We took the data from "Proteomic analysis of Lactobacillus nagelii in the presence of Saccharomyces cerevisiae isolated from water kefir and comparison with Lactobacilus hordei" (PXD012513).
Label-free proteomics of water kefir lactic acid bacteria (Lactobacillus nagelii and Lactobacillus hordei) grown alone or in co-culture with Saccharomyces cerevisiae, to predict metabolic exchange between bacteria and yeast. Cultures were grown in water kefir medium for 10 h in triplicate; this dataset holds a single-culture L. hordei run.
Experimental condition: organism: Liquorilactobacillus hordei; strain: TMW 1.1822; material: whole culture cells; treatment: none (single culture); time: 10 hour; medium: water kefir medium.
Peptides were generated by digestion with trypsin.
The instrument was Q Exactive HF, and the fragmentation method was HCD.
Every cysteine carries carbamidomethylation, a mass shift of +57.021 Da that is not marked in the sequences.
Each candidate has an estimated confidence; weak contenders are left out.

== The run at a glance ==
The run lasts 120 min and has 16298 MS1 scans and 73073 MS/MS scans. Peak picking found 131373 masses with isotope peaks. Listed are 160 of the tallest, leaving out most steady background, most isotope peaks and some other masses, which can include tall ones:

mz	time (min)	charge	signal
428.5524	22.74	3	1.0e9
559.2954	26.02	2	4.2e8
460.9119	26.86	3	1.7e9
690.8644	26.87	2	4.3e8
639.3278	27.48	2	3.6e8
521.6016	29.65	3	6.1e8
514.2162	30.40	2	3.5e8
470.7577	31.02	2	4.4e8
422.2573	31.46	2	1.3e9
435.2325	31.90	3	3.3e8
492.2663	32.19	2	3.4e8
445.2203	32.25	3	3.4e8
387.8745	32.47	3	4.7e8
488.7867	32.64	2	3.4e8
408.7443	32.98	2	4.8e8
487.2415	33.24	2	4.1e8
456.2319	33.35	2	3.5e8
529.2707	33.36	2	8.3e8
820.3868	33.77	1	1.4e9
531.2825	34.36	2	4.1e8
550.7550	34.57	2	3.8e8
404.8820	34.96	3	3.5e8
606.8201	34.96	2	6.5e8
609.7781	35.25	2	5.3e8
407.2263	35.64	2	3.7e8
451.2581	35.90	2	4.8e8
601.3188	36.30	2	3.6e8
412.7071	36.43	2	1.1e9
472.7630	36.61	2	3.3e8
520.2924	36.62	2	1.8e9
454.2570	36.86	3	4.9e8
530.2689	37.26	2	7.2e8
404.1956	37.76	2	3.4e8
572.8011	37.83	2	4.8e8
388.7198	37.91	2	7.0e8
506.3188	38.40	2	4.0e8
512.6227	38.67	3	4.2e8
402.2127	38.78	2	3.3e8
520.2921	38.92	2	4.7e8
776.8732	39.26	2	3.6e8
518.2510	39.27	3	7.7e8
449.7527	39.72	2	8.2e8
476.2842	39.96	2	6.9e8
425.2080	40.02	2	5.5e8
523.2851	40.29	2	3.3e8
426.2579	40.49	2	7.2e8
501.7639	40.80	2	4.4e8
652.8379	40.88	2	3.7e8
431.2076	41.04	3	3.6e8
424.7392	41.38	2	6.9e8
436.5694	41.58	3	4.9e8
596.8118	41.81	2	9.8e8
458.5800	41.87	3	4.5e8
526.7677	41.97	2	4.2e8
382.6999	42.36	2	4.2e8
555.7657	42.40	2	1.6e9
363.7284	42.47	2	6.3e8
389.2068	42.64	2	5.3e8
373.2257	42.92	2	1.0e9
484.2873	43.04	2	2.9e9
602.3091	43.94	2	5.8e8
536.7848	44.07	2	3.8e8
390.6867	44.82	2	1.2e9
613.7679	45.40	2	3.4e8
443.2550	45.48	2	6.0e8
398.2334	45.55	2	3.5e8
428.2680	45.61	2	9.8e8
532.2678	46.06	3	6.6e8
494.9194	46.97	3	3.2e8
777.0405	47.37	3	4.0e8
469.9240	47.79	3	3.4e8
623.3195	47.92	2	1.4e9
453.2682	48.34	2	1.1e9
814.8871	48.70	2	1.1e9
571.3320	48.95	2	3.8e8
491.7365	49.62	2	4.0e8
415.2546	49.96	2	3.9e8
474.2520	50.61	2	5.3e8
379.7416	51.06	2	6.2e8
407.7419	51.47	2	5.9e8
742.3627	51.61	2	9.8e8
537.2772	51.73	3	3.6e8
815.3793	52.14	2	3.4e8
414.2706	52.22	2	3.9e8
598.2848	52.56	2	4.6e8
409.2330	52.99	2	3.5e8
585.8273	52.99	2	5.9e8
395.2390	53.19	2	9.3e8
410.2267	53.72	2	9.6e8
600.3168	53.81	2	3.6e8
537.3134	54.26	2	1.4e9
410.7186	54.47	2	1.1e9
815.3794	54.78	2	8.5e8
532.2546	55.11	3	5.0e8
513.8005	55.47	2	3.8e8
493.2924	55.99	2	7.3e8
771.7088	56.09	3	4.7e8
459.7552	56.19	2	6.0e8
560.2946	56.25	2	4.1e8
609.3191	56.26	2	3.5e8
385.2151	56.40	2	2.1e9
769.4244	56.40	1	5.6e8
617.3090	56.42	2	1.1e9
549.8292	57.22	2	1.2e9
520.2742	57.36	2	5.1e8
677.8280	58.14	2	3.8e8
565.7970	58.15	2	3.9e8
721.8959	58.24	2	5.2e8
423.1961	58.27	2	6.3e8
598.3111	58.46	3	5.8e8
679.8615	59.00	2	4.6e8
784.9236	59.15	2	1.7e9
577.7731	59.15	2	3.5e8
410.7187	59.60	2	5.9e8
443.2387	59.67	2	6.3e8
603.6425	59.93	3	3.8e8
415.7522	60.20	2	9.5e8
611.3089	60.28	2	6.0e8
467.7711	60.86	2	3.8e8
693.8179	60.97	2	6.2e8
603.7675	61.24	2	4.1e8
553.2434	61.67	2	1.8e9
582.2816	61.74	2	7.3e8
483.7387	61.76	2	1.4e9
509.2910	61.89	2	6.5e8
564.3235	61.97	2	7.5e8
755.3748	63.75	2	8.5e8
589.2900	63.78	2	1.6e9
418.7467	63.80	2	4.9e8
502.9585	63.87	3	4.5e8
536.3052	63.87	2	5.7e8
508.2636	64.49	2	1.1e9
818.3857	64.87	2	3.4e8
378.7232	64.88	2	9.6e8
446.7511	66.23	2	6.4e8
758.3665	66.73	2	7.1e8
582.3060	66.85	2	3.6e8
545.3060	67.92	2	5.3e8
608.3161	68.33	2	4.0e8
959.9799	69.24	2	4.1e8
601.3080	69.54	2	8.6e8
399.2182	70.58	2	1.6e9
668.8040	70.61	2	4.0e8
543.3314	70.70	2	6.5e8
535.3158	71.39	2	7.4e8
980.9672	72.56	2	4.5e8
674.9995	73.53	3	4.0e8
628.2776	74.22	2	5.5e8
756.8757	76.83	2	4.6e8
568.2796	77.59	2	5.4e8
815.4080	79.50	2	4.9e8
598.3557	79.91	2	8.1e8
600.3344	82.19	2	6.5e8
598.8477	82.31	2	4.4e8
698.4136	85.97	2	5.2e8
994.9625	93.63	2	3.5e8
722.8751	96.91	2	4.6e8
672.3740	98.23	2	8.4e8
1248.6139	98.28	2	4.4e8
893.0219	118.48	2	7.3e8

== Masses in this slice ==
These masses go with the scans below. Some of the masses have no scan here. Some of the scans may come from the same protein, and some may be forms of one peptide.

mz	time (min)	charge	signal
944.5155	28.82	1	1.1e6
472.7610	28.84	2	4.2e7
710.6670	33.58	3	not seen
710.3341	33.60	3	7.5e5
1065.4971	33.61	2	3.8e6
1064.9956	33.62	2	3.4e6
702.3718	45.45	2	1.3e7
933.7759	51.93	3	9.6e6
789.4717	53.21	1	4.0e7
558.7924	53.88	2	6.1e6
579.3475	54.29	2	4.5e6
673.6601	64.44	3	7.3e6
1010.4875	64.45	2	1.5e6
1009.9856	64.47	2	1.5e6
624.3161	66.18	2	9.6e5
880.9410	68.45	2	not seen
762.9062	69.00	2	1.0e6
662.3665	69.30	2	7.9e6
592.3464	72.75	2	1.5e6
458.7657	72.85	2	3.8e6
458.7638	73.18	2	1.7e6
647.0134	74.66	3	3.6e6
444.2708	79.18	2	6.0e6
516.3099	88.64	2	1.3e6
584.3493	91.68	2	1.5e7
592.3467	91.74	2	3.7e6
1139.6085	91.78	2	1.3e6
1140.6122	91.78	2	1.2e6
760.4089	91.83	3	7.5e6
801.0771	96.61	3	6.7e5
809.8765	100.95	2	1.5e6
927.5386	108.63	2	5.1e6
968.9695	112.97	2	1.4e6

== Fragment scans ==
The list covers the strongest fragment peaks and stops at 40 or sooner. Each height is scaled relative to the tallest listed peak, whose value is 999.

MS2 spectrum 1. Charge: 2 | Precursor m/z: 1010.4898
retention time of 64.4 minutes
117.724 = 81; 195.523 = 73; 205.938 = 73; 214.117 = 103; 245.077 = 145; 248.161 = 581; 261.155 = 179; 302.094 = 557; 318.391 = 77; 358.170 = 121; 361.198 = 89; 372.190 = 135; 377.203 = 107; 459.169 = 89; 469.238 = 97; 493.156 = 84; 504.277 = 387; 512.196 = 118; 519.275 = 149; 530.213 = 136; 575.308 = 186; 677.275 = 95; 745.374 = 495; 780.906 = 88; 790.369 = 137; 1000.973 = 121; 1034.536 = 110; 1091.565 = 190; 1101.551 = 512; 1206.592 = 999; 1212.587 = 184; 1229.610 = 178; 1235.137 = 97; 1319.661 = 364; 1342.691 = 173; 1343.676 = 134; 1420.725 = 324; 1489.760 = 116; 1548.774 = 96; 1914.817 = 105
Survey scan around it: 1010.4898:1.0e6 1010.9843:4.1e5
Fragment matches:
245.077: b2
248.161: y2
377.203: y3
459.169: b4
469.238: internal NKPE
512.196: b5-18
519.275: y5
530.213: b5
677.275: b6
745.374: y7
780.906: y15^2
790.369: b7
1000.973: prec-18^2
1101.551: y11
1212.587: y12-17
1229.610: y12
1342.691: y13
1489.760: y14
Shortlist:
1. EDVDAFLQGGNKPEAAETK picked at isotope +1	confident, 99%
From: Dihydrolipoamide acetyltransferase component of pyruvate dehydrogenase complex (BSQ49_00275, A0A3Q8C899, Liquorilactobacillus hordei)

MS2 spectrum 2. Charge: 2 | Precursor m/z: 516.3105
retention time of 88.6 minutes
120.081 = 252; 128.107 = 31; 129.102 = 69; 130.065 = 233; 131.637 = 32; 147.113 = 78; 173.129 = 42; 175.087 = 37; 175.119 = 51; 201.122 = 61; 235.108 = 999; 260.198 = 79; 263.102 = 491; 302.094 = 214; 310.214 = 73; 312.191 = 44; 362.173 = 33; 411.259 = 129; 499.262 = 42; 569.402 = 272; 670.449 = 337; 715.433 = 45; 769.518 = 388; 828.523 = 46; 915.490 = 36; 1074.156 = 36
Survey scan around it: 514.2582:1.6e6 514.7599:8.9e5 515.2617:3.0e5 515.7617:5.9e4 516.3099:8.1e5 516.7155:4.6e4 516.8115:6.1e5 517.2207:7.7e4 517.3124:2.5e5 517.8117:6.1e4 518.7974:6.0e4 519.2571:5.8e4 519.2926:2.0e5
Fragment matches:
120.081: F immonium
129.102: y1-18
147.113: y1
173.129: internal VT-28
201.122: internal VT
235.108: a2
260.198: y2
263.102: b2
310.214: internal PIV
312.191: internal TPI
362.173: b3
411.259: internal VTPI
569.402: y5
670.449: y6
769.518: y7
Shortlist:
1. DFVTPIVIK	confident, 99%
From: Phosphoribosylamine--glycine ligase (purD, A0A3Q8CCN7, Liquorilactobacillus hordei)

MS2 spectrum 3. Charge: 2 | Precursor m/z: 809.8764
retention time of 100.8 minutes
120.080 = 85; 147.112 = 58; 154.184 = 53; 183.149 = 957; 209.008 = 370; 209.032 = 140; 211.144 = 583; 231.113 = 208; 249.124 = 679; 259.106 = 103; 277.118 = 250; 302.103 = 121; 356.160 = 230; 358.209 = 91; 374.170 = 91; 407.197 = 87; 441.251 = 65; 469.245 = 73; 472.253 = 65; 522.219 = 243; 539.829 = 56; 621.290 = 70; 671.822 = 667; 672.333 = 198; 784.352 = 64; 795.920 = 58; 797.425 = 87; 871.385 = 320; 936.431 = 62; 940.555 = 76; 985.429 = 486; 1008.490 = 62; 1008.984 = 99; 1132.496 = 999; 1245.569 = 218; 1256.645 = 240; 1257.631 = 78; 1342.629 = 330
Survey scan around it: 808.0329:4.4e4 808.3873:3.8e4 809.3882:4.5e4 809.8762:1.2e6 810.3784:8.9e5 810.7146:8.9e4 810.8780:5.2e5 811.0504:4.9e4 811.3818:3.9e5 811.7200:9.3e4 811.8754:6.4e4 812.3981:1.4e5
Fragment matches:
120.080: F immonium
147.112: y1
183.149: internal PI-28
211.144: internal PI
249.124: a2
259.106: b2-18
277.118: b2
356.160: b3-18
358.209: internal FPI
374.170: b3
407.197: y3
469.245: b4-18
472.253: internal PIFN
522.219: y4
621.290: y5
671.822: y11^2
784.352: y6
871.385: y7
985.429: y8
1132.496: y9
1245.569: y10
1342.629: y11
Shortlist:
1. EFPIFNSYVDMEK	confident, 99%
From: Dihydrolipoamide acetyltransferase component of pyruvate dehydrogenase complex (BSQ49_00275, A0A3Q8C899, Liquorilactobacillus hordei)

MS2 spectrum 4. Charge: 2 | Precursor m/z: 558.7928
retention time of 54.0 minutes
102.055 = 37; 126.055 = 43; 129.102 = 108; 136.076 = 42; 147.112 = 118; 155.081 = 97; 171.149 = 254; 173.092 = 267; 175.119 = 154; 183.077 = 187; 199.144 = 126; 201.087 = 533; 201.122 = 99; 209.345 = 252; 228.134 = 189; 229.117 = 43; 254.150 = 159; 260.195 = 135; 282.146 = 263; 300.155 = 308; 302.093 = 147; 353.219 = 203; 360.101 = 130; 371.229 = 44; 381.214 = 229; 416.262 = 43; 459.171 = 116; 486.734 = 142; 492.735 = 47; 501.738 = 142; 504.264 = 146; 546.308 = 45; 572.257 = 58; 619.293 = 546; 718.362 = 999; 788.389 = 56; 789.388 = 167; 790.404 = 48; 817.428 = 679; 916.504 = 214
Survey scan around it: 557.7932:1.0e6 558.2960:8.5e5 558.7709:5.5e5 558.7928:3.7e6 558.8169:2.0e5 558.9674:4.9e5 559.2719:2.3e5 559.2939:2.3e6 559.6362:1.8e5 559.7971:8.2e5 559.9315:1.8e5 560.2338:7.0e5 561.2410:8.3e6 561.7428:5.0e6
Fragment matches:
102.055: a1
129.102: y1-18
147.112: y1
171.149: internal VV-28
173.092: a2
183.077: b2-18
199.144: internal VV
201.087: b2
260.195: y2
282.146: b3-18
300.155: b3
360.101: internal DDE
371.229: y3-18
381.214: b4-18
459.171: internal VDDE
504.264: y4
619.293: y5
718.362: y6
817.428: y7
916.504: y8
Shortlist:
1. EAVVVDDEIK	confident, 99%
From: Dihydrolipoamide acetyltransferase component of pyruvate dehydrogenase complex (BSQ49_00275, A0A3Q8C899, Liquorilactobacillus hordei)

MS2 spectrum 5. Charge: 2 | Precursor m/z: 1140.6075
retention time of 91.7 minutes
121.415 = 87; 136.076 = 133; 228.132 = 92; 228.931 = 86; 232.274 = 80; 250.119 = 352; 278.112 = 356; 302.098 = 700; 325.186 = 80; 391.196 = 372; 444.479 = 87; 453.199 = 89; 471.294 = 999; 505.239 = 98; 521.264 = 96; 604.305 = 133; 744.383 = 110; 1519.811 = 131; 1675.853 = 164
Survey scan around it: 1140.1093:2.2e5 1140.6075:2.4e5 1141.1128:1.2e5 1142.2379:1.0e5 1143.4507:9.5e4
Fragment matches:
136.076: Y immonium
228.132: internal IN
250.119: a2
278.112: b2
325.186: internal PNI
391.196: b3
471.294: y4
505.239: b4
604.305: b5
Shortlist:
1. NYINVGVATDTDKGLFVPNIK picked at isotope +2	probable, 90%
From: Dihydrolipoamide acetyltransferase component of pyruvate dehydrogenase complex (BSQ49_00275, A0A3Q8C899, Liquorilactobacillus hordei)

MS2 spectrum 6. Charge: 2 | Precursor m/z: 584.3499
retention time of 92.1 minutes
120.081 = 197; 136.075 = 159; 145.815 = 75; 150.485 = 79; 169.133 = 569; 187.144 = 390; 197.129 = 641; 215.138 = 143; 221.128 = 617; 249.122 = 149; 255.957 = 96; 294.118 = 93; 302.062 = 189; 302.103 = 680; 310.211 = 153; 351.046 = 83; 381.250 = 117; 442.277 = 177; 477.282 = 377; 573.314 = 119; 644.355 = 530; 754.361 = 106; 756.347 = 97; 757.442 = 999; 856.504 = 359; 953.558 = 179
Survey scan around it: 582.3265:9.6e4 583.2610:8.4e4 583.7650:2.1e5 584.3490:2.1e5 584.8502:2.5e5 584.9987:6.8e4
Fragment matches:
187.144: a2
197.129: b2-18
215.138: b2
310.211: internal LPV
381.250: internal PVLA
442.277: y4
477.282: y9^2
573.314: y5
644.355: y6
757.442: y7
856.504: y8
953.558: y9
Shortlist:
1. TLPVLAMPAVR	confident, 99%
From: Dihydrolipoamide acetyltransferase component of pyruvate dehydrogenase complex (BSQ49_00275, A0A3Q8C899, Liquorilactobacillus hordei)

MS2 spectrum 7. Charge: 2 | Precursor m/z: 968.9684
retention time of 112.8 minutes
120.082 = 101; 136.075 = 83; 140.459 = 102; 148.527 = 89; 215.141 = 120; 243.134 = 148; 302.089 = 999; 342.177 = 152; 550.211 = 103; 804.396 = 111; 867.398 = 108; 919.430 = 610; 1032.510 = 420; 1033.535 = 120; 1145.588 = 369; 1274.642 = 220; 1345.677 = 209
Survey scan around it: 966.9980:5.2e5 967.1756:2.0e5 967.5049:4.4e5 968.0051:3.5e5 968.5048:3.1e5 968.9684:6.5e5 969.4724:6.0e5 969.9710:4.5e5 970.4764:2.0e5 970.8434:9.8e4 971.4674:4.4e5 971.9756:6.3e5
Fragment matches:
120.082: F immonium
215.141: a2
243.134: b2
804.396: y7
919.430: y8
1032.510: y9
1145.588: y10
1274.642: y11
1345.677: y12
Shortlist:
1. LESDFAELIDNCLNGVK	probable, 90%
From: Phosphoribosylamine--glycine ligase (purD, A0A3Q8CCN7, Liquorilactobacillus hordei)

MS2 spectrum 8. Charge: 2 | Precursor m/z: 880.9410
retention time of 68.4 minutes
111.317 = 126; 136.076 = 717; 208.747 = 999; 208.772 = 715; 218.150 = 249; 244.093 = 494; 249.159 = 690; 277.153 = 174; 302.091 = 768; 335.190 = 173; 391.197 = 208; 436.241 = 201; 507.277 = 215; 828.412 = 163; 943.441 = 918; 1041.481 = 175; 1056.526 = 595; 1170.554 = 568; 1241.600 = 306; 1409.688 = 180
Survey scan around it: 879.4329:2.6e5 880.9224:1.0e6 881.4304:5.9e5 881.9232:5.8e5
Fragment matches: nothing assigned
Shortlist: no confident match

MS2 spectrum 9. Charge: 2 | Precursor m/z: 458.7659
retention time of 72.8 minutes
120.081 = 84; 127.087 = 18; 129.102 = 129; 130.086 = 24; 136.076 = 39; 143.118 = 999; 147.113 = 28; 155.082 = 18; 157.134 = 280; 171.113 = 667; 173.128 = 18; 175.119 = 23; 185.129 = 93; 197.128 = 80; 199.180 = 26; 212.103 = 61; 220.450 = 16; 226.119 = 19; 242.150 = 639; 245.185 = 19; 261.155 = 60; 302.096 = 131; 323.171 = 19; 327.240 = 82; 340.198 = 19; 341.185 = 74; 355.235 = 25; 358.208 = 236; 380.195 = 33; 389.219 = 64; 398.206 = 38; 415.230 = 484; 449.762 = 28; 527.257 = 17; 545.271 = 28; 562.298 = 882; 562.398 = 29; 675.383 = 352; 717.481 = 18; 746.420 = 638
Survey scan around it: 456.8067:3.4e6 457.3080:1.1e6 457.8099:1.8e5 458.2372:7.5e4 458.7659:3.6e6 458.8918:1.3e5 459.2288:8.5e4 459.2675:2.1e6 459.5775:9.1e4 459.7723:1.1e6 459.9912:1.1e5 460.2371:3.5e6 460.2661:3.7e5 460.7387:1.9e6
Fragment matches:
120.081: F immonium
127.087: internal GP-28
129.102: y1-18
130.086: y1-17
143.118: a2
147.113: y1
155.082: internal GP
157.134: internal LA-28
171.113: b2
185.129: internal LA
212.103: internal PN
242.150: b3
261.155: y2
327.240: a4
340.198: y3-18
341.185: y3-17
355.235: b4
358.208: y3
389.219: internal AIFG
398.206: y4-17
415.230: y4
449.762: prec-18^2
545.271: y5-17
562.298: y5
675.383: y6
746.420: y7
Shortlist:
1. GLAIFGPNK	confident, 99%
From: Phosphoribosylamine--glycine ligase (purD, A0A3Q8CCN7, Liquorilactobacillus hordei)

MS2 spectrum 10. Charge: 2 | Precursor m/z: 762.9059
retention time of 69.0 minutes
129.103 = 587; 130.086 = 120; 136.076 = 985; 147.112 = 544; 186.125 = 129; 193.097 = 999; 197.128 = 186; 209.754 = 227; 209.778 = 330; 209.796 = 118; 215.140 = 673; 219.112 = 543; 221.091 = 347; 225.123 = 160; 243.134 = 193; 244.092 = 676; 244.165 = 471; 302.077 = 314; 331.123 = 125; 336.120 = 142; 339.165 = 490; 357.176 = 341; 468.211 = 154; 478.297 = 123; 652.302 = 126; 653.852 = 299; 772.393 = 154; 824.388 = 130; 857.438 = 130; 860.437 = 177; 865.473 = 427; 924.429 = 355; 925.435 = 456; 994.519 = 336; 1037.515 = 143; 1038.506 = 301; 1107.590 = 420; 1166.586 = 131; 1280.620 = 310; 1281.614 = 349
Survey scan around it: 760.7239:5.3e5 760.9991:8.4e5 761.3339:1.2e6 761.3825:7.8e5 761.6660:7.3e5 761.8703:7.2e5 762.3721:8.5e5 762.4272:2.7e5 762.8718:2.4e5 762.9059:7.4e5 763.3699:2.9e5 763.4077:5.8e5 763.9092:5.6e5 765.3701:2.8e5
Fragment matches:
129.103: y1-18
130.086: y1-17
147.112: y1
219.112: b2
478.297: y4
653.852: y12^2
865.473: y8
994.519: y9
1107.590: y10
Shortlist:
1. FAAQLEGSKDFALK	probable, 90%
From: Phosphoribosylamine--glycine ligase (purD, A0A3Q8CCN7, Liquorilactobacillus hordei)

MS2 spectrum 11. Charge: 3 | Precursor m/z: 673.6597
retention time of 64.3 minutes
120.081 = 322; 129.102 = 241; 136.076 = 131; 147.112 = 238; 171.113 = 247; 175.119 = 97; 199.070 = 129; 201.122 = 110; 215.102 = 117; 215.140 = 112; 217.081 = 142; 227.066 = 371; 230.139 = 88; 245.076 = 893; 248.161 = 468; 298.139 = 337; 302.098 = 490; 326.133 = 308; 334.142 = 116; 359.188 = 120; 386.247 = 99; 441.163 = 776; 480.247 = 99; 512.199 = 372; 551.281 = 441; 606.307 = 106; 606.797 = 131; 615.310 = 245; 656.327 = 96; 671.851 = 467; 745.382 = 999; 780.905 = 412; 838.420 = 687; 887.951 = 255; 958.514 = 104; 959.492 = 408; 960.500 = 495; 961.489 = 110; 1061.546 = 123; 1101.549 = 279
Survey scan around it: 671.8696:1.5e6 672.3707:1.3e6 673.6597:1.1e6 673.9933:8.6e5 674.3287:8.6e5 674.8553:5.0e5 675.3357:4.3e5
Fragment matches:
120.081: F immonium
129.102: y1-18
147.112: y1
215.102: internal DV
217.081: a2
227.066: b2-18
245.076: b2
248.161: y2
298.139: internal PEA
326.133: b3-18
334.142: internal DAF
359.188: y3-18
441.163: b4-18
512.199: b5-18
551.281: y11^2
606.307: y12-18^2
606.797: y12-17^2
615.310: y12^2
671.851: y13^2
780.905: y15^2
838.420: y16^2
887.951: y17^2
1101.549: y11
Shortlist:
1. EDVDAFLQGGNKPEAAETK	confident, 99%
From: Dihydrolipoamide acetyltransferase component of pyruvate dehydrogenase complex (BSQ49_00275, A0A3Q8C899, Liquorilactobacillus hordei)

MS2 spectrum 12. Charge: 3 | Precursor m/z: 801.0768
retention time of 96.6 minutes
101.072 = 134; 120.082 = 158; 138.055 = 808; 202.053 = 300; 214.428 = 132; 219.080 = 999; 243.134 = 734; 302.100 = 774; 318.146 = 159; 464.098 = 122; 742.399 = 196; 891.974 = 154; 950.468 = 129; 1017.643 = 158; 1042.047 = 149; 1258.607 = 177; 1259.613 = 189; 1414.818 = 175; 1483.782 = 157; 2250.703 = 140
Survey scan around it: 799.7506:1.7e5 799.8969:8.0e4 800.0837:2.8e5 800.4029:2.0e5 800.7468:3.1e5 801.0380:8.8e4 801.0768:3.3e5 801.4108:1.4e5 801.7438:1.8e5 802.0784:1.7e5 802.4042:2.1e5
Fragment matches:
120.082: F immonium
219.080: b2
318.146: b3
742.399: y13^2
891.974: y16^2
950.468: y8
1042.047: y19^2
1483.782: y13
Shortlist:
1. AM(+15.99)VNSVGEIPHVTVFDDVIVDK picked at isotope +1	possible, 60%
From: Dihydrolipoamide acetyltransferase component of pyruvate dehydrogenase complex (BSQ49_00275, A0A3Q8C899, Liquorilactobacillus hordei), if the peptide is right

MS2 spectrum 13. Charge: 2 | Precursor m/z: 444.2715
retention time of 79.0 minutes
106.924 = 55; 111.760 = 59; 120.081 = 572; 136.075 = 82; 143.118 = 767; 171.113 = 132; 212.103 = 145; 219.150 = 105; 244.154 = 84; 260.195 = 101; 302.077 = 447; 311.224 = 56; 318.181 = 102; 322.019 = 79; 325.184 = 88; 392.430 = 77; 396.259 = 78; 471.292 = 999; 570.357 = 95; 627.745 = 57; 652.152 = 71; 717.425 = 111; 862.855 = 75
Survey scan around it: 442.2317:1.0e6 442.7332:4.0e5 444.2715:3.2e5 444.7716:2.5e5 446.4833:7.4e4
Fragment matches:
120.081: F immonium
143.118: a2
171.113: b2
212.103: internal PN
260.195: y2
318.181: b3
325.184: internal PNI
471.292: y4
570.357: y5
717.425: y6
Shortlist:
1. GLFVPNIK	confident, 99%
From: Dihydrolipoamide acetyltransferase component of pyruvate dehydrogenase complex (BSQ49_00275, A0A3Q8C899, Liquorilactobacillus hordei)

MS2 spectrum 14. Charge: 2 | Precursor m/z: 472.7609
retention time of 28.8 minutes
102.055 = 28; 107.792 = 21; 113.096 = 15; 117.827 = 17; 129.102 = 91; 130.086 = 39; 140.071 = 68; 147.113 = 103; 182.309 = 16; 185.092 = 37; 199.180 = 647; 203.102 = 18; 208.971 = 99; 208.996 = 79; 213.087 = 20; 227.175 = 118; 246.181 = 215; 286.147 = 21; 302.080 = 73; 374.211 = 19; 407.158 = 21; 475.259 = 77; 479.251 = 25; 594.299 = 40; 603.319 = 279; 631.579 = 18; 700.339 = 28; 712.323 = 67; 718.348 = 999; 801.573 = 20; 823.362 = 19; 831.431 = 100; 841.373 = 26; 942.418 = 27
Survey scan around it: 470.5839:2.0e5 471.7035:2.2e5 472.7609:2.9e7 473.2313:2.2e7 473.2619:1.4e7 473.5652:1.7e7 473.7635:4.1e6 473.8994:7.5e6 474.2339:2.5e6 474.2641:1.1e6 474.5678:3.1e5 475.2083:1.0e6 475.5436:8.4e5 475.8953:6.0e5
Fragment matches:
199.180: a2
227.175: b2
286.147: y2-17
374.211: y3
475.259: y4
603.319: y6
700.339: y7-18
718.348: y7
831.431: y8
Shortlist:
1. IIDGATAQR	confident, 99%
From: Dihydrolipoamide acetyltransferase component of pyruvate dehydrogenase complex (BSQ49_00275, A0A3Q8C899, Liquorilactobacillus hordei)

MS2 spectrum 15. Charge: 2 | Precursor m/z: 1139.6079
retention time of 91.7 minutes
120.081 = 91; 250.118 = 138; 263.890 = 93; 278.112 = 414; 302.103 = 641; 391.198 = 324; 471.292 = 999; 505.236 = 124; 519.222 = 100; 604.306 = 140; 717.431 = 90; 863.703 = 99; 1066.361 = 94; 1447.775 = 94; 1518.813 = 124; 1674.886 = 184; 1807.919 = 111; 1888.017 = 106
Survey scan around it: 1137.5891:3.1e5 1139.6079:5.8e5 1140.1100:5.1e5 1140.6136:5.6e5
Fragment matches:
120.081: F immonium
250.118: a2
278.112: b2
391.198: b3
471.292: y4
505.236: b4
604.306: b5
717.431: y6
1447.775: y13
1518.813: y14
1674.886: y16
1807.919: b17
1888.017: y18
Shortlist:
1. NYINVGVATDTDKGLFVPNIK	probable, 90%
From: Dihydrolipoamide acetyltransferase component of pyruvate dehydrogenase complex (BSQ49_00275, A0A3Q8C899, Liquorilactobacillus hordei)

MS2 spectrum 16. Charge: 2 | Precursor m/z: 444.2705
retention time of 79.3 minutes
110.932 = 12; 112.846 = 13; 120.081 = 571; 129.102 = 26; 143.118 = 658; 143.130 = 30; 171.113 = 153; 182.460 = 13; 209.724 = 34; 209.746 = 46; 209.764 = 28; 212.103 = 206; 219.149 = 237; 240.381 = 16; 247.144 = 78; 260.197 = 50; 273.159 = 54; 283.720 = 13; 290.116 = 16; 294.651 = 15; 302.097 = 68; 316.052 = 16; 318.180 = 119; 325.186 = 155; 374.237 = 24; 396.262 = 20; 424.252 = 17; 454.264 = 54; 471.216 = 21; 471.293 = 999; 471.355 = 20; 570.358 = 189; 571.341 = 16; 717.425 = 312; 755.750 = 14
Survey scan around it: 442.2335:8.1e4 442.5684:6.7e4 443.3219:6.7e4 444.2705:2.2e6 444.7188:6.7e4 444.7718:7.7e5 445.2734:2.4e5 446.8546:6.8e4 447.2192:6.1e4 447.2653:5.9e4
Same precursor as scan 13 and at about the same time. Shared peaks include scan 13's b2, b3, y2, y4, y5 and y6.
Fragment matches:
120.081: F immonium
129.102: y1-18
143.118: a2
171.113: b2
212.103: internal PN
219.149: internal FV-28
247.144: internal FV
260.197: y2
318.180: b3
325.186: internal PNI
374.237: y3
424.252: internal VPNI
454.264: y4-17
471.293: y4
570.358: y5
717.425: y6
Shortlist:
1. GLFVPNIK	confident, 99%
From: Dihydrolipoamide acetyltransferase component of pyruvate dehydrogenase complex (BSQ49_00275, A0A3Q8C899, Liquorilactobacillus hordei)

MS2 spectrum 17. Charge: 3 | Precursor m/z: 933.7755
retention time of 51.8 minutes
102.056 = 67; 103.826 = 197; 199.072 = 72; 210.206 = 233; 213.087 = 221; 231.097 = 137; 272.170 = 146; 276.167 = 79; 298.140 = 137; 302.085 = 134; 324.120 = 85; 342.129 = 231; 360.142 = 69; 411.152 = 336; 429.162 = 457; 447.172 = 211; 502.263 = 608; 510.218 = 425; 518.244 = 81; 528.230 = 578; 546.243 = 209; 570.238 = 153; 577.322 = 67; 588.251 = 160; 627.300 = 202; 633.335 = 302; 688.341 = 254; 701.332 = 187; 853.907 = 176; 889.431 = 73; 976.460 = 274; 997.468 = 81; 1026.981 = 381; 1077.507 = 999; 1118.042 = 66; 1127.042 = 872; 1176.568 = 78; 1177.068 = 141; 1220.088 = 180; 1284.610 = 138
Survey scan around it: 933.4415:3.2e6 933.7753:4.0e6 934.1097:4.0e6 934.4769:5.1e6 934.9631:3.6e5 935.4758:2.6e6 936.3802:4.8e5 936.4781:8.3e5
Fragment matches:
102.056: a1
213.087: b2-18
231.097: b2
276.167: y2
342.129: b3-18
360.142: b3
429.162: b4-18
447.172: b4
502.263: y4
518.244: a5
528.230: b5-18
546.243: b5
627.300: b6-18
688.341: y5
853.907: y15^2
889.431: y16^2
976.460: y18^2
1026.981: y19^2
1077.507: y20^2
1118.042: y21-18^2
1127.042: y21^2
1176.568: y22^2
1177.068: y22^2 13C
1220.088: y23^2
1284.610: y24^2
Shortlist:
1. ETESVVTTSSASNSSQATSQKWPETR picked at isotope +1	probable, 90%
From: Dihydrolipoamide acetyltransferase component of pyruvate dehydrogenase complex (BSQ49_00275, A0A3Q8C899, Liquorilactobacillus hordei)

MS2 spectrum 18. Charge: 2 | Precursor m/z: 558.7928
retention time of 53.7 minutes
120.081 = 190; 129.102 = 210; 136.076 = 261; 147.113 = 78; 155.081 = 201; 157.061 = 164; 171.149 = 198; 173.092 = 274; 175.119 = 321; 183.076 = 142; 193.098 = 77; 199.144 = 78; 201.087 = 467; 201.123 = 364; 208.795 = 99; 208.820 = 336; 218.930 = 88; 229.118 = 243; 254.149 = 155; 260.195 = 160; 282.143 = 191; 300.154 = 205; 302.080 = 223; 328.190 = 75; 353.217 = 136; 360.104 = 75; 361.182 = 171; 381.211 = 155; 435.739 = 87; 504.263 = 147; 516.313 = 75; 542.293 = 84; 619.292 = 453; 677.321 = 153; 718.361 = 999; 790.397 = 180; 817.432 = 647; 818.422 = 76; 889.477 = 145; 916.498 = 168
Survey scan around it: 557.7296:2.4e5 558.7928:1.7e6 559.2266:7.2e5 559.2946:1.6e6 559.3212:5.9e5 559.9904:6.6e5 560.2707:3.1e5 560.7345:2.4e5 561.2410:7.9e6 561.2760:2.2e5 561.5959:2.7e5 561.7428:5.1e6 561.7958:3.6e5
Same precursor as scan 4 and at about the same time. Recurring here: scan 4's b3, y1, y2, y4, y5, y6, y7 and y8.
Fragment matches:
129.102: y1-18
147.113: y1
171.149: internal VV-28
173.092: a2
183.076: b2-18
199.144: internal VV
201.087: b2
260.195: y2
282.143: b3-18
300.154: b3
360.104: internal DDE
381.211: b4-18
504.263: y4
619.292: y5
718.361: y6
817.432: y7
916.498: y8
Shortlist:
1. EAVVVDDEIK	confident, 99%
From: Dihydrolipoamide acetyltransferase component of pyruvate dehydrogenase complex (BSQ49_00275, A0A3Q8C899, Liquorilactobacillus hordei)

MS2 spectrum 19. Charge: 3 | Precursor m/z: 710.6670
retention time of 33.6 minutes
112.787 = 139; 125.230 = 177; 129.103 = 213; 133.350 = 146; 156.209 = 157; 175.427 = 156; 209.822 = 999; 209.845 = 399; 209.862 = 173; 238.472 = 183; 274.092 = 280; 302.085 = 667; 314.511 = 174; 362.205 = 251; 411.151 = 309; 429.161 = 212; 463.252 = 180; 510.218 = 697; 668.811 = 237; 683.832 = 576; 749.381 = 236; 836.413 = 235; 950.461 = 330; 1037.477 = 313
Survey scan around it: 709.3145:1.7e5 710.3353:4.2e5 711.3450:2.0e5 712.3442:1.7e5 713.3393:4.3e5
Fragment matches:
129.103: y1-18
362.205: y3
429.161: b4-18
463.252: y4
749.381: y7
836.413: y8
950.461: y9
Shortlist:
1. ETESVVTTSSASNSSQATSQK picked at isotope +1	probable, 90%
From: Dihydrolipoamide acetyltransferase component of pyruvate dehydrogenase complex (BSQ49_00275, A0A3Q8C899, Liquorilactobacillus hordei)

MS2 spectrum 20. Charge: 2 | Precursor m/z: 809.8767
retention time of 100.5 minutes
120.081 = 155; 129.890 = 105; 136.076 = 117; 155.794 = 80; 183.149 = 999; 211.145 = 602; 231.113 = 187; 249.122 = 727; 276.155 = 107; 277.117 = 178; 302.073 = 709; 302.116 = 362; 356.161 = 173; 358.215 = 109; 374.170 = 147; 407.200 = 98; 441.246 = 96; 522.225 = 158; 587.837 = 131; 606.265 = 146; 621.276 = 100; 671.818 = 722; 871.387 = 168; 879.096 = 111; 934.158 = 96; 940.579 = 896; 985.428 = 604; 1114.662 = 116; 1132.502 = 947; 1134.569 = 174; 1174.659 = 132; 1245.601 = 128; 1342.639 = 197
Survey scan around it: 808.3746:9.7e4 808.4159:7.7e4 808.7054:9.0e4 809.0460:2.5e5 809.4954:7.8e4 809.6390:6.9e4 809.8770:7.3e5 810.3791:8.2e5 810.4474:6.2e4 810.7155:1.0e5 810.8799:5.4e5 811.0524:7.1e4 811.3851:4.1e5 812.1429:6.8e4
Same precursor as scan 3 and at about the same time. Recurring here: that scan's b3, y3, y4, y7, y8, y9, y11 and y11^2.
Fragment matches:
120.081: F immonium
136.076: Y immonium
183.149: internal PI-28
211.145: internal PI
249.122: a2
276.155: y2
277.117: b2
356.161: b3-18
358.215: internal FPI
374.170: b3
407.200: y3
522.225: y4
671.818: y11^2
871.387: y7
985.428: y8
1132.502: y9
1245.601: y10
1342.639: y11
Shortlist:
1. EFPIFNSYVDMEK	confident, 99%
From: Dihydrolipoamide acetyltransferase component of pyruvate dehydrogenase complex (BSQ49_00275, A0A3Q8C899, Liquorilactobacillus hordei)

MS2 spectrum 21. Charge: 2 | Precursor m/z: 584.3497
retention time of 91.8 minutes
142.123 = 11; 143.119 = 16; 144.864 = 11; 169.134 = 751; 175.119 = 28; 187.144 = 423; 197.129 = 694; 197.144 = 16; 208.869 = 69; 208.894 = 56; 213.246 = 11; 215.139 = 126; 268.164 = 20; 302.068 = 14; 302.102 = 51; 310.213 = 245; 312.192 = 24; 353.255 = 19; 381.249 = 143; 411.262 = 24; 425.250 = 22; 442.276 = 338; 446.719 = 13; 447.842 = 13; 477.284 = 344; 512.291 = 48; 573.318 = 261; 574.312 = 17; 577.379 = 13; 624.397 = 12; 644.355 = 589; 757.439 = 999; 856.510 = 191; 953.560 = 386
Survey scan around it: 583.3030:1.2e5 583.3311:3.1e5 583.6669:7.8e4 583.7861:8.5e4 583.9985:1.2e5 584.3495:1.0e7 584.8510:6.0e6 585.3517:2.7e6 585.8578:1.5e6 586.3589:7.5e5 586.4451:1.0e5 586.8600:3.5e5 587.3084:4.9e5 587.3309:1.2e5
Same precursor as scan 6 and at about the same time. Recurring here: that scan's b2, y4, y5, y6, y7, y8, y9 and y9^2.
Fragment matches:
175.119: y1
187.144: a2
197.129: b2-18
215.139: b2
268.164: internal PAV
310.213: internal LPV
312.192: b3
381.249: internal PVLA
411.262: b4
425.250: y4-17
442.276: y4
477.284: y9^2
512.291: internal PVLAM
573.318: y5
644.355: y6
757.439: y7
856.510: y8
953.560: y9
Shortlist:
1. TLPVLAMPAVR	confident, 99%
From: Dihydrolipoamide acetyltransferase component of pyruvate dehydrogenase complex (BSQ49_00275, A0A3Q8C899, Liquorilactobacillus hordei)

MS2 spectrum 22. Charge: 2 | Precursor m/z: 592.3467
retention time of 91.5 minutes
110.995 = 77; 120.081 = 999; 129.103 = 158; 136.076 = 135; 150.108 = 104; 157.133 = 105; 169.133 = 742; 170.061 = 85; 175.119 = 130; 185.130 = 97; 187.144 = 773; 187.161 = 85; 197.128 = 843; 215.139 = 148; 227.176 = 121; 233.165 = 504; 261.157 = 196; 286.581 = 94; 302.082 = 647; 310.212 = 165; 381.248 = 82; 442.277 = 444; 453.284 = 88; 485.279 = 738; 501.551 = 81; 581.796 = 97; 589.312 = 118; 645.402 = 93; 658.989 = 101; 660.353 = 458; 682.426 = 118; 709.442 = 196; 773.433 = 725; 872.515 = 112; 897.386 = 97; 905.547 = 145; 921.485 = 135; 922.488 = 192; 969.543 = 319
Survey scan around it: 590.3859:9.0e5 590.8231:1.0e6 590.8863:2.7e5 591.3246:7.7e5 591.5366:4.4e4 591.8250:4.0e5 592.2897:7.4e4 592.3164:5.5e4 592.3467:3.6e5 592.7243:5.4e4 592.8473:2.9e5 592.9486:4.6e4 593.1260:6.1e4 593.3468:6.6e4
Compared with scan 6, this peptide measures about 15.99 Da heavier. Recurring here: scan 6's b2 and y4. Moved by the same mass, divided by the ion's charge: scan 6's y5 to 589.312, y6 to 660.353, y7 to 773.433, y9^2 to 485.279.
Fragment matches:
157.133: internal LA-28
175.119: y1
185.130: internal LA
187.144: a2
197.128: b2-18
215.139: b2
310.212: internal LPV
381.248: internal PVLA
442.277: y4
453.284: y9-64^2
485.279: y9^2
589.312: y5
660.353: y6
773.433: y7
Shortlist:
1. TLPVLAM(+15.99)PAVR	confident, 99%
From: Dihydrolipoamide acetyltransferase component of pyruvate dehydrogenase complex (BSQ49_00275, A0A3Q8C899, Liquorilactobacillus hordei)

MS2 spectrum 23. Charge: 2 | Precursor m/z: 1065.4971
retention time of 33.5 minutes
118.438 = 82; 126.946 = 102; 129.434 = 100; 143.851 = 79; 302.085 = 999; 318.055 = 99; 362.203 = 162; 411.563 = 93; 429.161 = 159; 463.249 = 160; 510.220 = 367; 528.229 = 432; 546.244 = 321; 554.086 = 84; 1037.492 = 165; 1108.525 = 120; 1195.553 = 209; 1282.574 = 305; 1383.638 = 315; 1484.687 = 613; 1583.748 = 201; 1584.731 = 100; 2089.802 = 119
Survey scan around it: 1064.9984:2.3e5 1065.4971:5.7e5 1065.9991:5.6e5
Fragment matches:
362.203: y3
429.161: b4-18
463.249: y4
528.229: b5-18
546.244: b5
1037.492: y10
1108.525: y11
1195.553: y12
1282.574: y13
1383.638: y14
1484.687: y15
1583.748: y16
Shortlist:
1. ETESVVTTSSASNSSQATSQK picked at isotope +1	probable, 90%
From: Dihydrolipoamide acetyltransferase component of pyruvate dehydrogenase complex (BSQ49_00275, A0A3Q8C899, Liquorilactobacillus hordei)

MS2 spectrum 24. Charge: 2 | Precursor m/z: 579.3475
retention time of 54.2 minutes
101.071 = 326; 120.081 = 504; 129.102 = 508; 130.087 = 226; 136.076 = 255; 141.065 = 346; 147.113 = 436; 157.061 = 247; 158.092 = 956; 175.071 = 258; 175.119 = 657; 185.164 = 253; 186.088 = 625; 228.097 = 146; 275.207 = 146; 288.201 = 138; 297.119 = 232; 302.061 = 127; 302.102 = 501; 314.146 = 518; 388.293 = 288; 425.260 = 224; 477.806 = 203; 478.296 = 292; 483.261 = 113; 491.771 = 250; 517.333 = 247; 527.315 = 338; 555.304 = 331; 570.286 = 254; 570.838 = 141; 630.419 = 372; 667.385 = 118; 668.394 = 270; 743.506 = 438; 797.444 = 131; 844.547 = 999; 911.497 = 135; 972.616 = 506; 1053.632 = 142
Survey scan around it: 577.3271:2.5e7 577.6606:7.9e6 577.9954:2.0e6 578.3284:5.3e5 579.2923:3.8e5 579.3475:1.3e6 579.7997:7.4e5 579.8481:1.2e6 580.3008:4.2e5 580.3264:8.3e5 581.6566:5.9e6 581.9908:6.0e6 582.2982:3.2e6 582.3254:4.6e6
Fragment matches:
101.071: Q immonium
129.102: y1-18
130.087: y1-17
147.113: y1
158.092: a2
186.088: b2
275.207: y2
297.119: b3-17
314.146: b3
388.293: y3
477.806: y8-18^2
478.296: y8-17^2
517.333: y4
570.838: prec-17^2
630.419: y5
743.506: y6
844.547: y7
972.616: y8
Shortlist:
1. NAQTLLELKK	confident, 99%
From: DNA-3-methyladenine glycosylase (BSQ49_04595, A0A3Q8C9A7, Liquorilactobacillus hordei)

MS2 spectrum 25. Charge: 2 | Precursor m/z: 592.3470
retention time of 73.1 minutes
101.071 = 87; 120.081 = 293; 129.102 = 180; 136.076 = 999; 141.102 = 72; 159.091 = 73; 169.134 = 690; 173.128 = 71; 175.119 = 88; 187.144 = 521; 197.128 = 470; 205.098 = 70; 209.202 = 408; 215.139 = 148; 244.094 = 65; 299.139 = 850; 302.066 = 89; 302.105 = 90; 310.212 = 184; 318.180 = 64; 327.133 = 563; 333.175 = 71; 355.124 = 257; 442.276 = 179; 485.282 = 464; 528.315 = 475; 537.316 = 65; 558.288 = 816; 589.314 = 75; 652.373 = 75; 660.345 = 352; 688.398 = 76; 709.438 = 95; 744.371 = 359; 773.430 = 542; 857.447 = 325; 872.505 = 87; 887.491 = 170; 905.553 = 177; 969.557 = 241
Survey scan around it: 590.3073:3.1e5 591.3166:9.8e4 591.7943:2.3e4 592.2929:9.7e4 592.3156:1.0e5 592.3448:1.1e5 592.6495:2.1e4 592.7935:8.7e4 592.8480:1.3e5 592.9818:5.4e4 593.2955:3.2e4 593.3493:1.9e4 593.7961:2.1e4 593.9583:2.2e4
Same precursor as scan 22, but 18 min earlier. Recurring here: that scan's b2, y1, y4, y5, y6, y7 and y9^2.
Fragment matches:
175.119: y1
187.144: a2
197.128: b2-18
215.139: b2
310.212: internal LPV
442.276: y4
485.282: y9^2
589.314: y5
660.345: y6
709.438: y7-64
773.430: y7
872.505: y8
905.553: y9-64
969.557: y9
Shortlist:
1. TLPVLAM(+15.99)PAVR	confident, 99%
From: Dihydrolipoamide acetyltransferase component of pyruvate dehydrogenase complex (BSQ49_00275, A0A3Q8C899, Liquorilactobacillus hordei)

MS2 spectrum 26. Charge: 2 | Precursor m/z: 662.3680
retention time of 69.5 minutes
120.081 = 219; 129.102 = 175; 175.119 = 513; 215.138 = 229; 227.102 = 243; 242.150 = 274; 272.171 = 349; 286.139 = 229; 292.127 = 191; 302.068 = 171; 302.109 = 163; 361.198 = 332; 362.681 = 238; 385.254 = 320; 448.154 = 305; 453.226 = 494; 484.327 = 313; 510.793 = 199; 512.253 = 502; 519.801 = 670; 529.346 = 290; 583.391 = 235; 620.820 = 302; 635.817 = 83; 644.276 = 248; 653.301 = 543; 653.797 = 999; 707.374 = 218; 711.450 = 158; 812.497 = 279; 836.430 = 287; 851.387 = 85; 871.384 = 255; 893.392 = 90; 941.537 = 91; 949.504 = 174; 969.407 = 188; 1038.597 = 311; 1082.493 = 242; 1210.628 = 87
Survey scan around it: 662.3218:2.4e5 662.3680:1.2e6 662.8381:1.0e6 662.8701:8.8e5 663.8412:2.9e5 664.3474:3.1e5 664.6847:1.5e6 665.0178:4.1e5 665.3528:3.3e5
Fragment matches:
175.119: y1
272.171: y2
286.139: b3
385.254: y3
484.327: y4
510.793: y9-18^2
519.801: y9^2
583.391: y5
711.450: y6
812.497: y7
941.537: y8
1038.597: y9
1210.628: y11
Shortlist:
1. LGDPETQVVLPR	confident, 99%
From: Phosphoribosylamine--glycine ligase (purD, A0A3Q8CCN7, Liquorilactobacillus hordei)

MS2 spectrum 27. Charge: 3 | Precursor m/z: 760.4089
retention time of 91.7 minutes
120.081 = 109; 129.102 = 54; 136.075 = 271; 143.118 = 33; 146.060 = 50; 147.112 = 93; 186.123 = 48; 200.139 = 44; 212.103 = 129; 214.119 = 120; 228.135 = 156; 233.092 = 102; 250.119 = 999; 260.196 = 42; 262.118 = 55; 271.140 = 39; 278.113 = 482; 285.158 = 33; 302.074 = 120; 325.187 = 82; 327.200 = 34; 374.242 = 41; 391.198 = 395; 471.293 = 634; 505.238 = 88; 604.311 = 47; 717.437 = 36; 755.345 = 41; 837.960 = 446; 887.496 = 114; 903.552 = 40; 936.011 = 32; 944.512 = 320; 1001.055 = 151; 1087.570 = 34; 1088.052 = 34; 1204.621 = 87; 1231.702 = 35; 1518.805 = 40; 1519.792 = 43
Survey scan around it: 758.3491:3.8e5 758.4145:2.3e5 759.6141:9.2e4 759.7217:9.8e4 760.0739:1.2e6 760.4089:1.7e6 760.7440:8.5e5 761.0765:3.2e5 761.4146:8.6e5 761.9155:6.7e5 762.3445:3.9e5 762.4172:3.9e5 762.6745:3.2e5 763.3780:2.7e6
Fragment matches:
120.081: F immonium
129.102: y1-18
136.075: Y immonium
147.112: y1
186.123: internal KG
200.139: internal IN-28
212.103: internal PN
214.119: internal NV
228.135: internal IN
250.119: a2
260.196: y2
271.140: internal NVG
278.113: b2
325.187: internal PNI
327.200: internal INV
374.242: y3
391.198: b3
471.293: y4
505.238: b4
604.311: b5
717.437: y6
837.960: y16^2
887.496: y17^2
936.011: y18-17^2
944.512: y18^2
1001.055: y19^2
1231.702: y11
1518.805: y14
Shortlist:
1. NYINVGVATDTDKGLFVPNIK picked at isotope +1	confident, 99%
From: Dihydrolipoamide acetyltransferase component of pyruvate dehydrogenase complex (BSQ49_00275, A0A3Q8C899, Liquorilactobacillus hordei)

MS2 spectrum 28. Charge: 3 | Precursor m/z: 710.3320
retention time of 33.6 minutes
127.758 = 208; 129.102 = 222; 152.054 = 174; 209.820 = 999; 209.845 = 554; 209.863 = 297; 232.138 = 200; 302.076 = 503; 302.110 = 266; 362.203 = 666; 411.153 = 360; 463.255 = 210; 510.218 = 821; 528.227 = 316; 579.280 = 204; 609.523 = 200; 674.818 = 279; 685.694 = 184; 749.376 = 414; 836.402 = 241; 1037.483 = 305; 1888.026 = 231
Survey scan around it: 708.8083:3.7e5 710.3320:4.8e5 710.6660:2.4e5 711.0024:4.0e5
Fragment matches:
129.102: y1-18
362.203: y3
463.255: y4
528.227: b5-18
749.376: y7
836.402: y8
1037.483: y10
Shortlist:
1. ETESVVTTSSASNSSQATSQK	probable, 90%
From: Dihydrolipoamide acetyltransferase component of pyruvate dehydrogenase complex (BSQ49_00275, A0A3Q8C899, Liquorilactobacillus hordei)

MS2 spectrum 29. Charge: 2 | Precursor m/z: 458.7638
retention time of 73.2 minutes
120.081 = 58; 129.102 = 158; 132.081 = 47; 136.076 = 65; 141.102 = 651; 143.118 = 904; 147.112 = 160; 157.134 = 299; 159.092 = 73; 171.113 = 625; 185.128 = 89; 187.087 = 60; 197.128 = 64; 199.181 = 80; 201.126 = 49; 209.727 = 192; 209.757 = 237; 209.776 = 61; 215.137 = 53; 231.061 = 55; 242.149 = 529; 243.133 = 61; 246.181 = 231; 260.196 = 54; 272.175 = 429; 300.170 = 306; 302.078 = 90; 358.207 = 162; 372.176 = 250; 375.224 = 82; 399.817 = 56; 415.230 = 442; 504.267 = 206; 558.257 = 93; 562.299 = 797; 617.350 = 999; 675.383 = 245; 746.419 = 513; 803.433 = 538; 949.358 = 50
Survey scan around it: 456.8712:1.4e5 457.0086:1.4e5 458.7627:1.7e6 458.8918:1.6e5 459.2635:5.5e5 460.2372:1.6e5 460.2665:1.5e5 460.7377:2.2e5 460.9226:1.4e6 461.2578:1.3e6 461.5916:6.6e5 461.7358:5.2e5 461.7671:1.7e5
Same precursor as scan 9 and at about the same time. Recurring here: that scan's b2, b3, y1, y3, y4, y5, y6 and y7.
Fragment matches:
120.081: F immonium
129.102: y1-18
143.118: a2
147.112: y1
157.134: internal LA-28
171.113: b2
185.128: internal LA
242.149: b3
358.207: y3
415.230: y4
562.299: y5
675.383: y6
746.419: y7
Shortlist:
1. GLAIFGPNK	confident, 99%
From: Phosphoribosylamine--glycine ligase (purD, A0A3Q8CCN7, Liquorilactobacillus hordei)

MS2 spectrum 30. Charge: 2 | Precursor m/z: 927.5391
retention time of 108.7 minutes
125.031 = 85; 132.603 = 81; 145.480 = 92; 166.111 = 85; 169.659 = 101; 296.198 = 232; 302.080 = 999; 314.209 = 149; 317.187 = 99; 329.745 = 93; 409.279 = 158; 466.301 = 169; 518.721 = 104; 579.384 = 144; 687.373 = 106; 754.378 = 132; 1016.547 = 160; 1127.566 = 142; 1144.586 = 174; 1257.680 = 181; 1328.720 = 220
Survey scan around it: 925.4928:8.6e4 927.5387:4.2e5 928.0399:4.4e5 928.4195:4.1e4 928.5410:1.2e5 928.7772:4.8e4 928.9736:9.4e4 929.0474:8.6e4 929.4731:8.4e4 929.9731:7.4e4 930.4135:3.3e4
Fragment matches:
296.198: b3-18
314.209: b3
409.279: b4-18
579.384: b6-18
687.373: y6
1016.547: y9
1127.566: y10-17
1144.586: y10
1257.680: y11
1328.720: y12
Shortlist:
1. ILSIVALQDTINNAQLK	probable, 90%
From: Phosphoribosylamine--glycine ligase (purD, A0A3Q8CCN7, Liquorilactobacillus hordei)

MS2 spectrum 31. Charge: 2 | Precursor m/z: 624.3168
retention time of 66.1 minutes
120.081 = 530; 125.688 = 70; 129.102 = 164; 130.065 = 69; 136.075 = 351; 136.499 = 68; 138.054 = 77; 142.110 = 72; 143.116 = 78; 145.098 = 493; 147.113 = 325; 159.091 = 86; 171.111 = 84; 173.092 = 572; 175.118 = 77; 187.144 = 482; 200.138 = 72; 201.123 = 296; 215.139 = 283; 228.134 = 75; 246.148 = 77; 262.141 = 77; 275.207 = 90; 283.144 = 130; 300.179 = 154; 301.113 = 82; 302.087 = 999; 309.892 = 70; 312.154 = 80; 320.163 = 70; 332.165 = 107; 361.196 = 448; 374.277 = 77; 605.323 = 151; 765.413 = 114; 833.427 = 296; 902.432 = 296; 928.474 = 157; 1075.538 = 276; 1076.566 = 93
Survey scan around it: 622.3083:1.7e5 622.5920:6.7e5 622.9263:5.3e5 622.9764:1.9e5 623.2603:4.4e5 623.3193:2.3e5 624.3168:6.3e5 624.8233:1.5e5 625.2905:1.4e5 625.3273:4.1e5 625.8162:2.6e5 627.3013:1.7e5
Fragment matches:
120.081: F immonium
129.102: y1-18
136.075: Y immonium
145.098: a2
147.113: y1
173.092: b2
275.207: y2
320.163: b3
374.277: y3
765.413: y6
928.474: y7
1075.538: y8
Shortlist:
1. TAFYDFEVKK	confident, 99%
From: DNA-3-methyladenine glycosylase (BSQ49_04595, A0A3Q8C9A7, Liquorilactobacillus hordei)

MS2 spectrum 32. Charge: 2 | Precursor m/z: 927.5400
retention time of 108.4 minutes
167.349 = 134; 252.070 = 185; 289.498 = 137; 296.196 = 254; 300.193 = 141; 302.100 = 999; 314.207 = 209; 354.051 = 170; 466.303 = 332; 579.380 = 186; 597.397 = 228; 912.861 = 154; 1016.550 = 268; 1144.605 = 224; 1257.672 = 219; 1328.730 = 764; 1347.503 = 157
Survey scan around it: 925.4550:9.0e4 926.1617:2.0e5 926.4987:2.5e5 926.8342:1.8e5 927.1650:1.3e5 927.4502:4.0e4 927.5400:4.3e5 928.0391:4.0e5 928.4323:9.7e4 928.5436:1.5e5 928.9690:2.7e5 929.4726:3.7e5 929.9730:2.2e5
The same precursor as scan 30 and at about the same time. Recurring here: that scan's b3, y9, y10, y11 and y12.
Fragment matches:
296.196: b3-18
300.193: internal SIV
314.207: b3
579.380: b6-18
597.397: b6
1016.550: y9
1144.605: y10
1257.672: y11
1328.730: y12
Shortlist:
1. ILSIVALQDTINNAQLK	probable, 90%
From: Phosphoribosylamine--glycine ligase (purD, A0A3Q8CCN7, Liquorilactobacillus hordei)

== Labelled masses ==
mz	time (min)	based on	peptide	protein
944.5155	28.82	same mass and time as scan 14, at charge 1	IIDGATAQR	Dihydrolipoamide acetyltransferase component of pyruvate dehydrogenase complex (A0A3Q8C899)
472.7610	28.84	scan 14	IIDGATAQR	Dihydrolipoamide acetyltransferase component of pyruvate dehydrogenase complex (A0A3Q8C899)
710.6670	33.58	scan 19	ETESVVTTSSASNSSQATSQK picked at isotope +1	Dihydrolipoamide acetyltransferase component of pyruvate dehydrogenase complex (A0A3Q8C899)
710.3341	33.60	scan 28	ETESVVTTSSASNSSQATSQK	Dihydrolipoamide acetyltransferase component of pyruvate dehydrogenase complex (A0A3Q8C899)
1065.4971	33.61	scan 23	ETESVVTTSSASNSSQATSQK picked at isotope +1	Dihydrolipoamide acetyltransferase component of pyruvate dehydrogenase complex (A0A3Q8C899)
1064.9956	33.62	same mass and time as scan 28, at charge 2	ETESVVTTSSASNSSQATSQK	Dihydrolipoamide acetyltransferase component of pyruvate dehydrogenase complex (A0A3Q8C899)
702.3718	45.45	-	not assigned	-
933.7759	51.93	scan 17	ETESVVTTSSASNSSQATSQKWPETR picked at isotope +1	Dihydrolipoamide acetyltransferase component of pyruvate dehydrogenase complex (A0A3Q8C899)
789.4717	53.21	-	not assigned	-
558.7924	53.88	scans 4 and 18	EAVVVDDEIK	Dihydrolipoamide acetyltransferase component of pyruvate dehydrogenase complex (A0A3Q8C899)
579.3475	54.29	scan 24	NAQTLLELKK	DNA-3-methyladenine glycosylase (A0A3Q8C9A7)
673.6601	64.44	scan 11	EDVDAFLQGGNKPEAAETK	Dihydrolipoamide acetyltransferase component of pyruvate dehydrogenase complex (A0A3Q8C899)
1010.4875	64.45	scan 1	EDVDAFLQGGNKPEAAETK picked at isotope +1	Dihydrolipoamide acetyltransferase component of pyruvate dehydrogenase complex (A0A3Q8C899)
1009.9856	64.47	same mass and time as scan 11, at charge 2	EDVDAFLQGGNKPEAAETK	Dihydrolipoamide acetyltransferase component of pyruvate dehydrogenase complex (A0A3Q8C899)
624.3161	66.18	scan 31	TAFYDFEVKK	DNA-3-methyladenine glycosylase (A0A3Q8C9A7)
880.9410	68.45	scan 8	not assigned	-
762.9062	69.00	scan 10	FAAQLEGSKDFALK	purD
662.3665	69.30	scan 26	LGDPETQVVLPR	purD
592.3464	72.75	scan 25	TLPVLAM(+15.99)PAVR	Dihydrolipoamide acetyltransferase component of pyruvate dehydrogenase complex (A0A3Q8C899)
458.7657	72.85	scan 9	GLAIFGPNK	purD
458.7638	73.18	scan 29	GLAIFGPNK	purD
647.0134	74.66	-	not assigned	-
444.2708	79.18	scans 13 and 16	GLFVPNIK	Dihydrolipoamide acetyltransferase component of pyruvate dehydrogenase complex (A0A3Q8C899)
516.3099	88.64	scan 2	DFVTPIVIK	purD
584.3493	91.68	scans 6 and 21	TLPVLAMPAVR	Dihydrolipoamide acetyltransferase component of pyruvate dehydrogenase complex (A0A3Q8C899)
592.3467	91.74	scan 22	TLPVLAM(+15.99)PAVR	Dihydrolipoamide acetyltransferase component of pyruvate dehydrogenase complex (A0A3Q8C899)
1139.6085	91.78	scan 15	NYINVGVATDTDKGLFVPNIK	Dihydrolipoamide acetyltransferase component of pyruvate dehydrogenase complex (A0A3Q8C899)
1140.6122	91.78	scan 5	NYINVGVATDTDKGLFVPNIK picked at isotope +2	Dihydrolipoamide acetyltransferase component of pyruvate dehydrogenase complex (A0A3Q8C899)
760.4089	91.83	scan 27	NYINVGVATDTDKGLFVPNIK picked at isotope +1	Dihydrolipoamide acetyltransferase component of pyruvate dehydrogenase complex (A0A3Q8C899)
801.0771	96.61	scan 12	AM(+15.99)VNSVGEIPHVTVFDDVIVDK picked at isotope +1 (uncertain)	Dihydrolipoamide acetyltransferase component of pyruvate dehydrogenase complex (A0A3Q8C899), if the peptide is right
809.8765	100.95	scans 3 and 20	EFPIFNSYVDMEK	Dihydrolipoamide acetyltransferase component of pyruvate dehydrogenase complex (A0A3Q8C899)
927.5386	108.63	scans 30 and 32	ILSIVALQDTINNAQLK	purD
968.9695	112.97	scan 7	LESDFAELIDNCLNGVK	purD

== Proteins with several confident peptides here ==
- Scans 1, 3, 4, 5, 6, 11, 13, 14, 15, 16, 17, 18, 19, 20, 21, 22, 23, 25, 27 and 28: 9 peptides of Dihydrolipoamide acetyltransferase component of pyruvate dehydrogenase complex (BSQ49_00275, A0A3Q8C899, Liquorilactobacillus hordei). These scans cover residues 137-147, 172-216, 285-297, 304-324, 393-402 and 417-425 of its 444 residues. Scan 12 may belong here too.
- Scans 2, 7, 9, 10, 26, 29, 30 and 32: 6 peptides of Phosphoribosylamine--glycine ligase (purD, A0A3Q8CCN7, Liquorilactobacillus hordei). These scans cover residues 91-113, 140-148, 288-316 and 377-393 of its 418 residues.
- Scans 24 and 31: 2 peptides of DNA-3-methyladenine glycosylase (BSQ49_04595, A0A3Q8C9A7, Liquorilactobacillus hordei). These scans cover residues 57-66 and 97-106 of its 191 residues.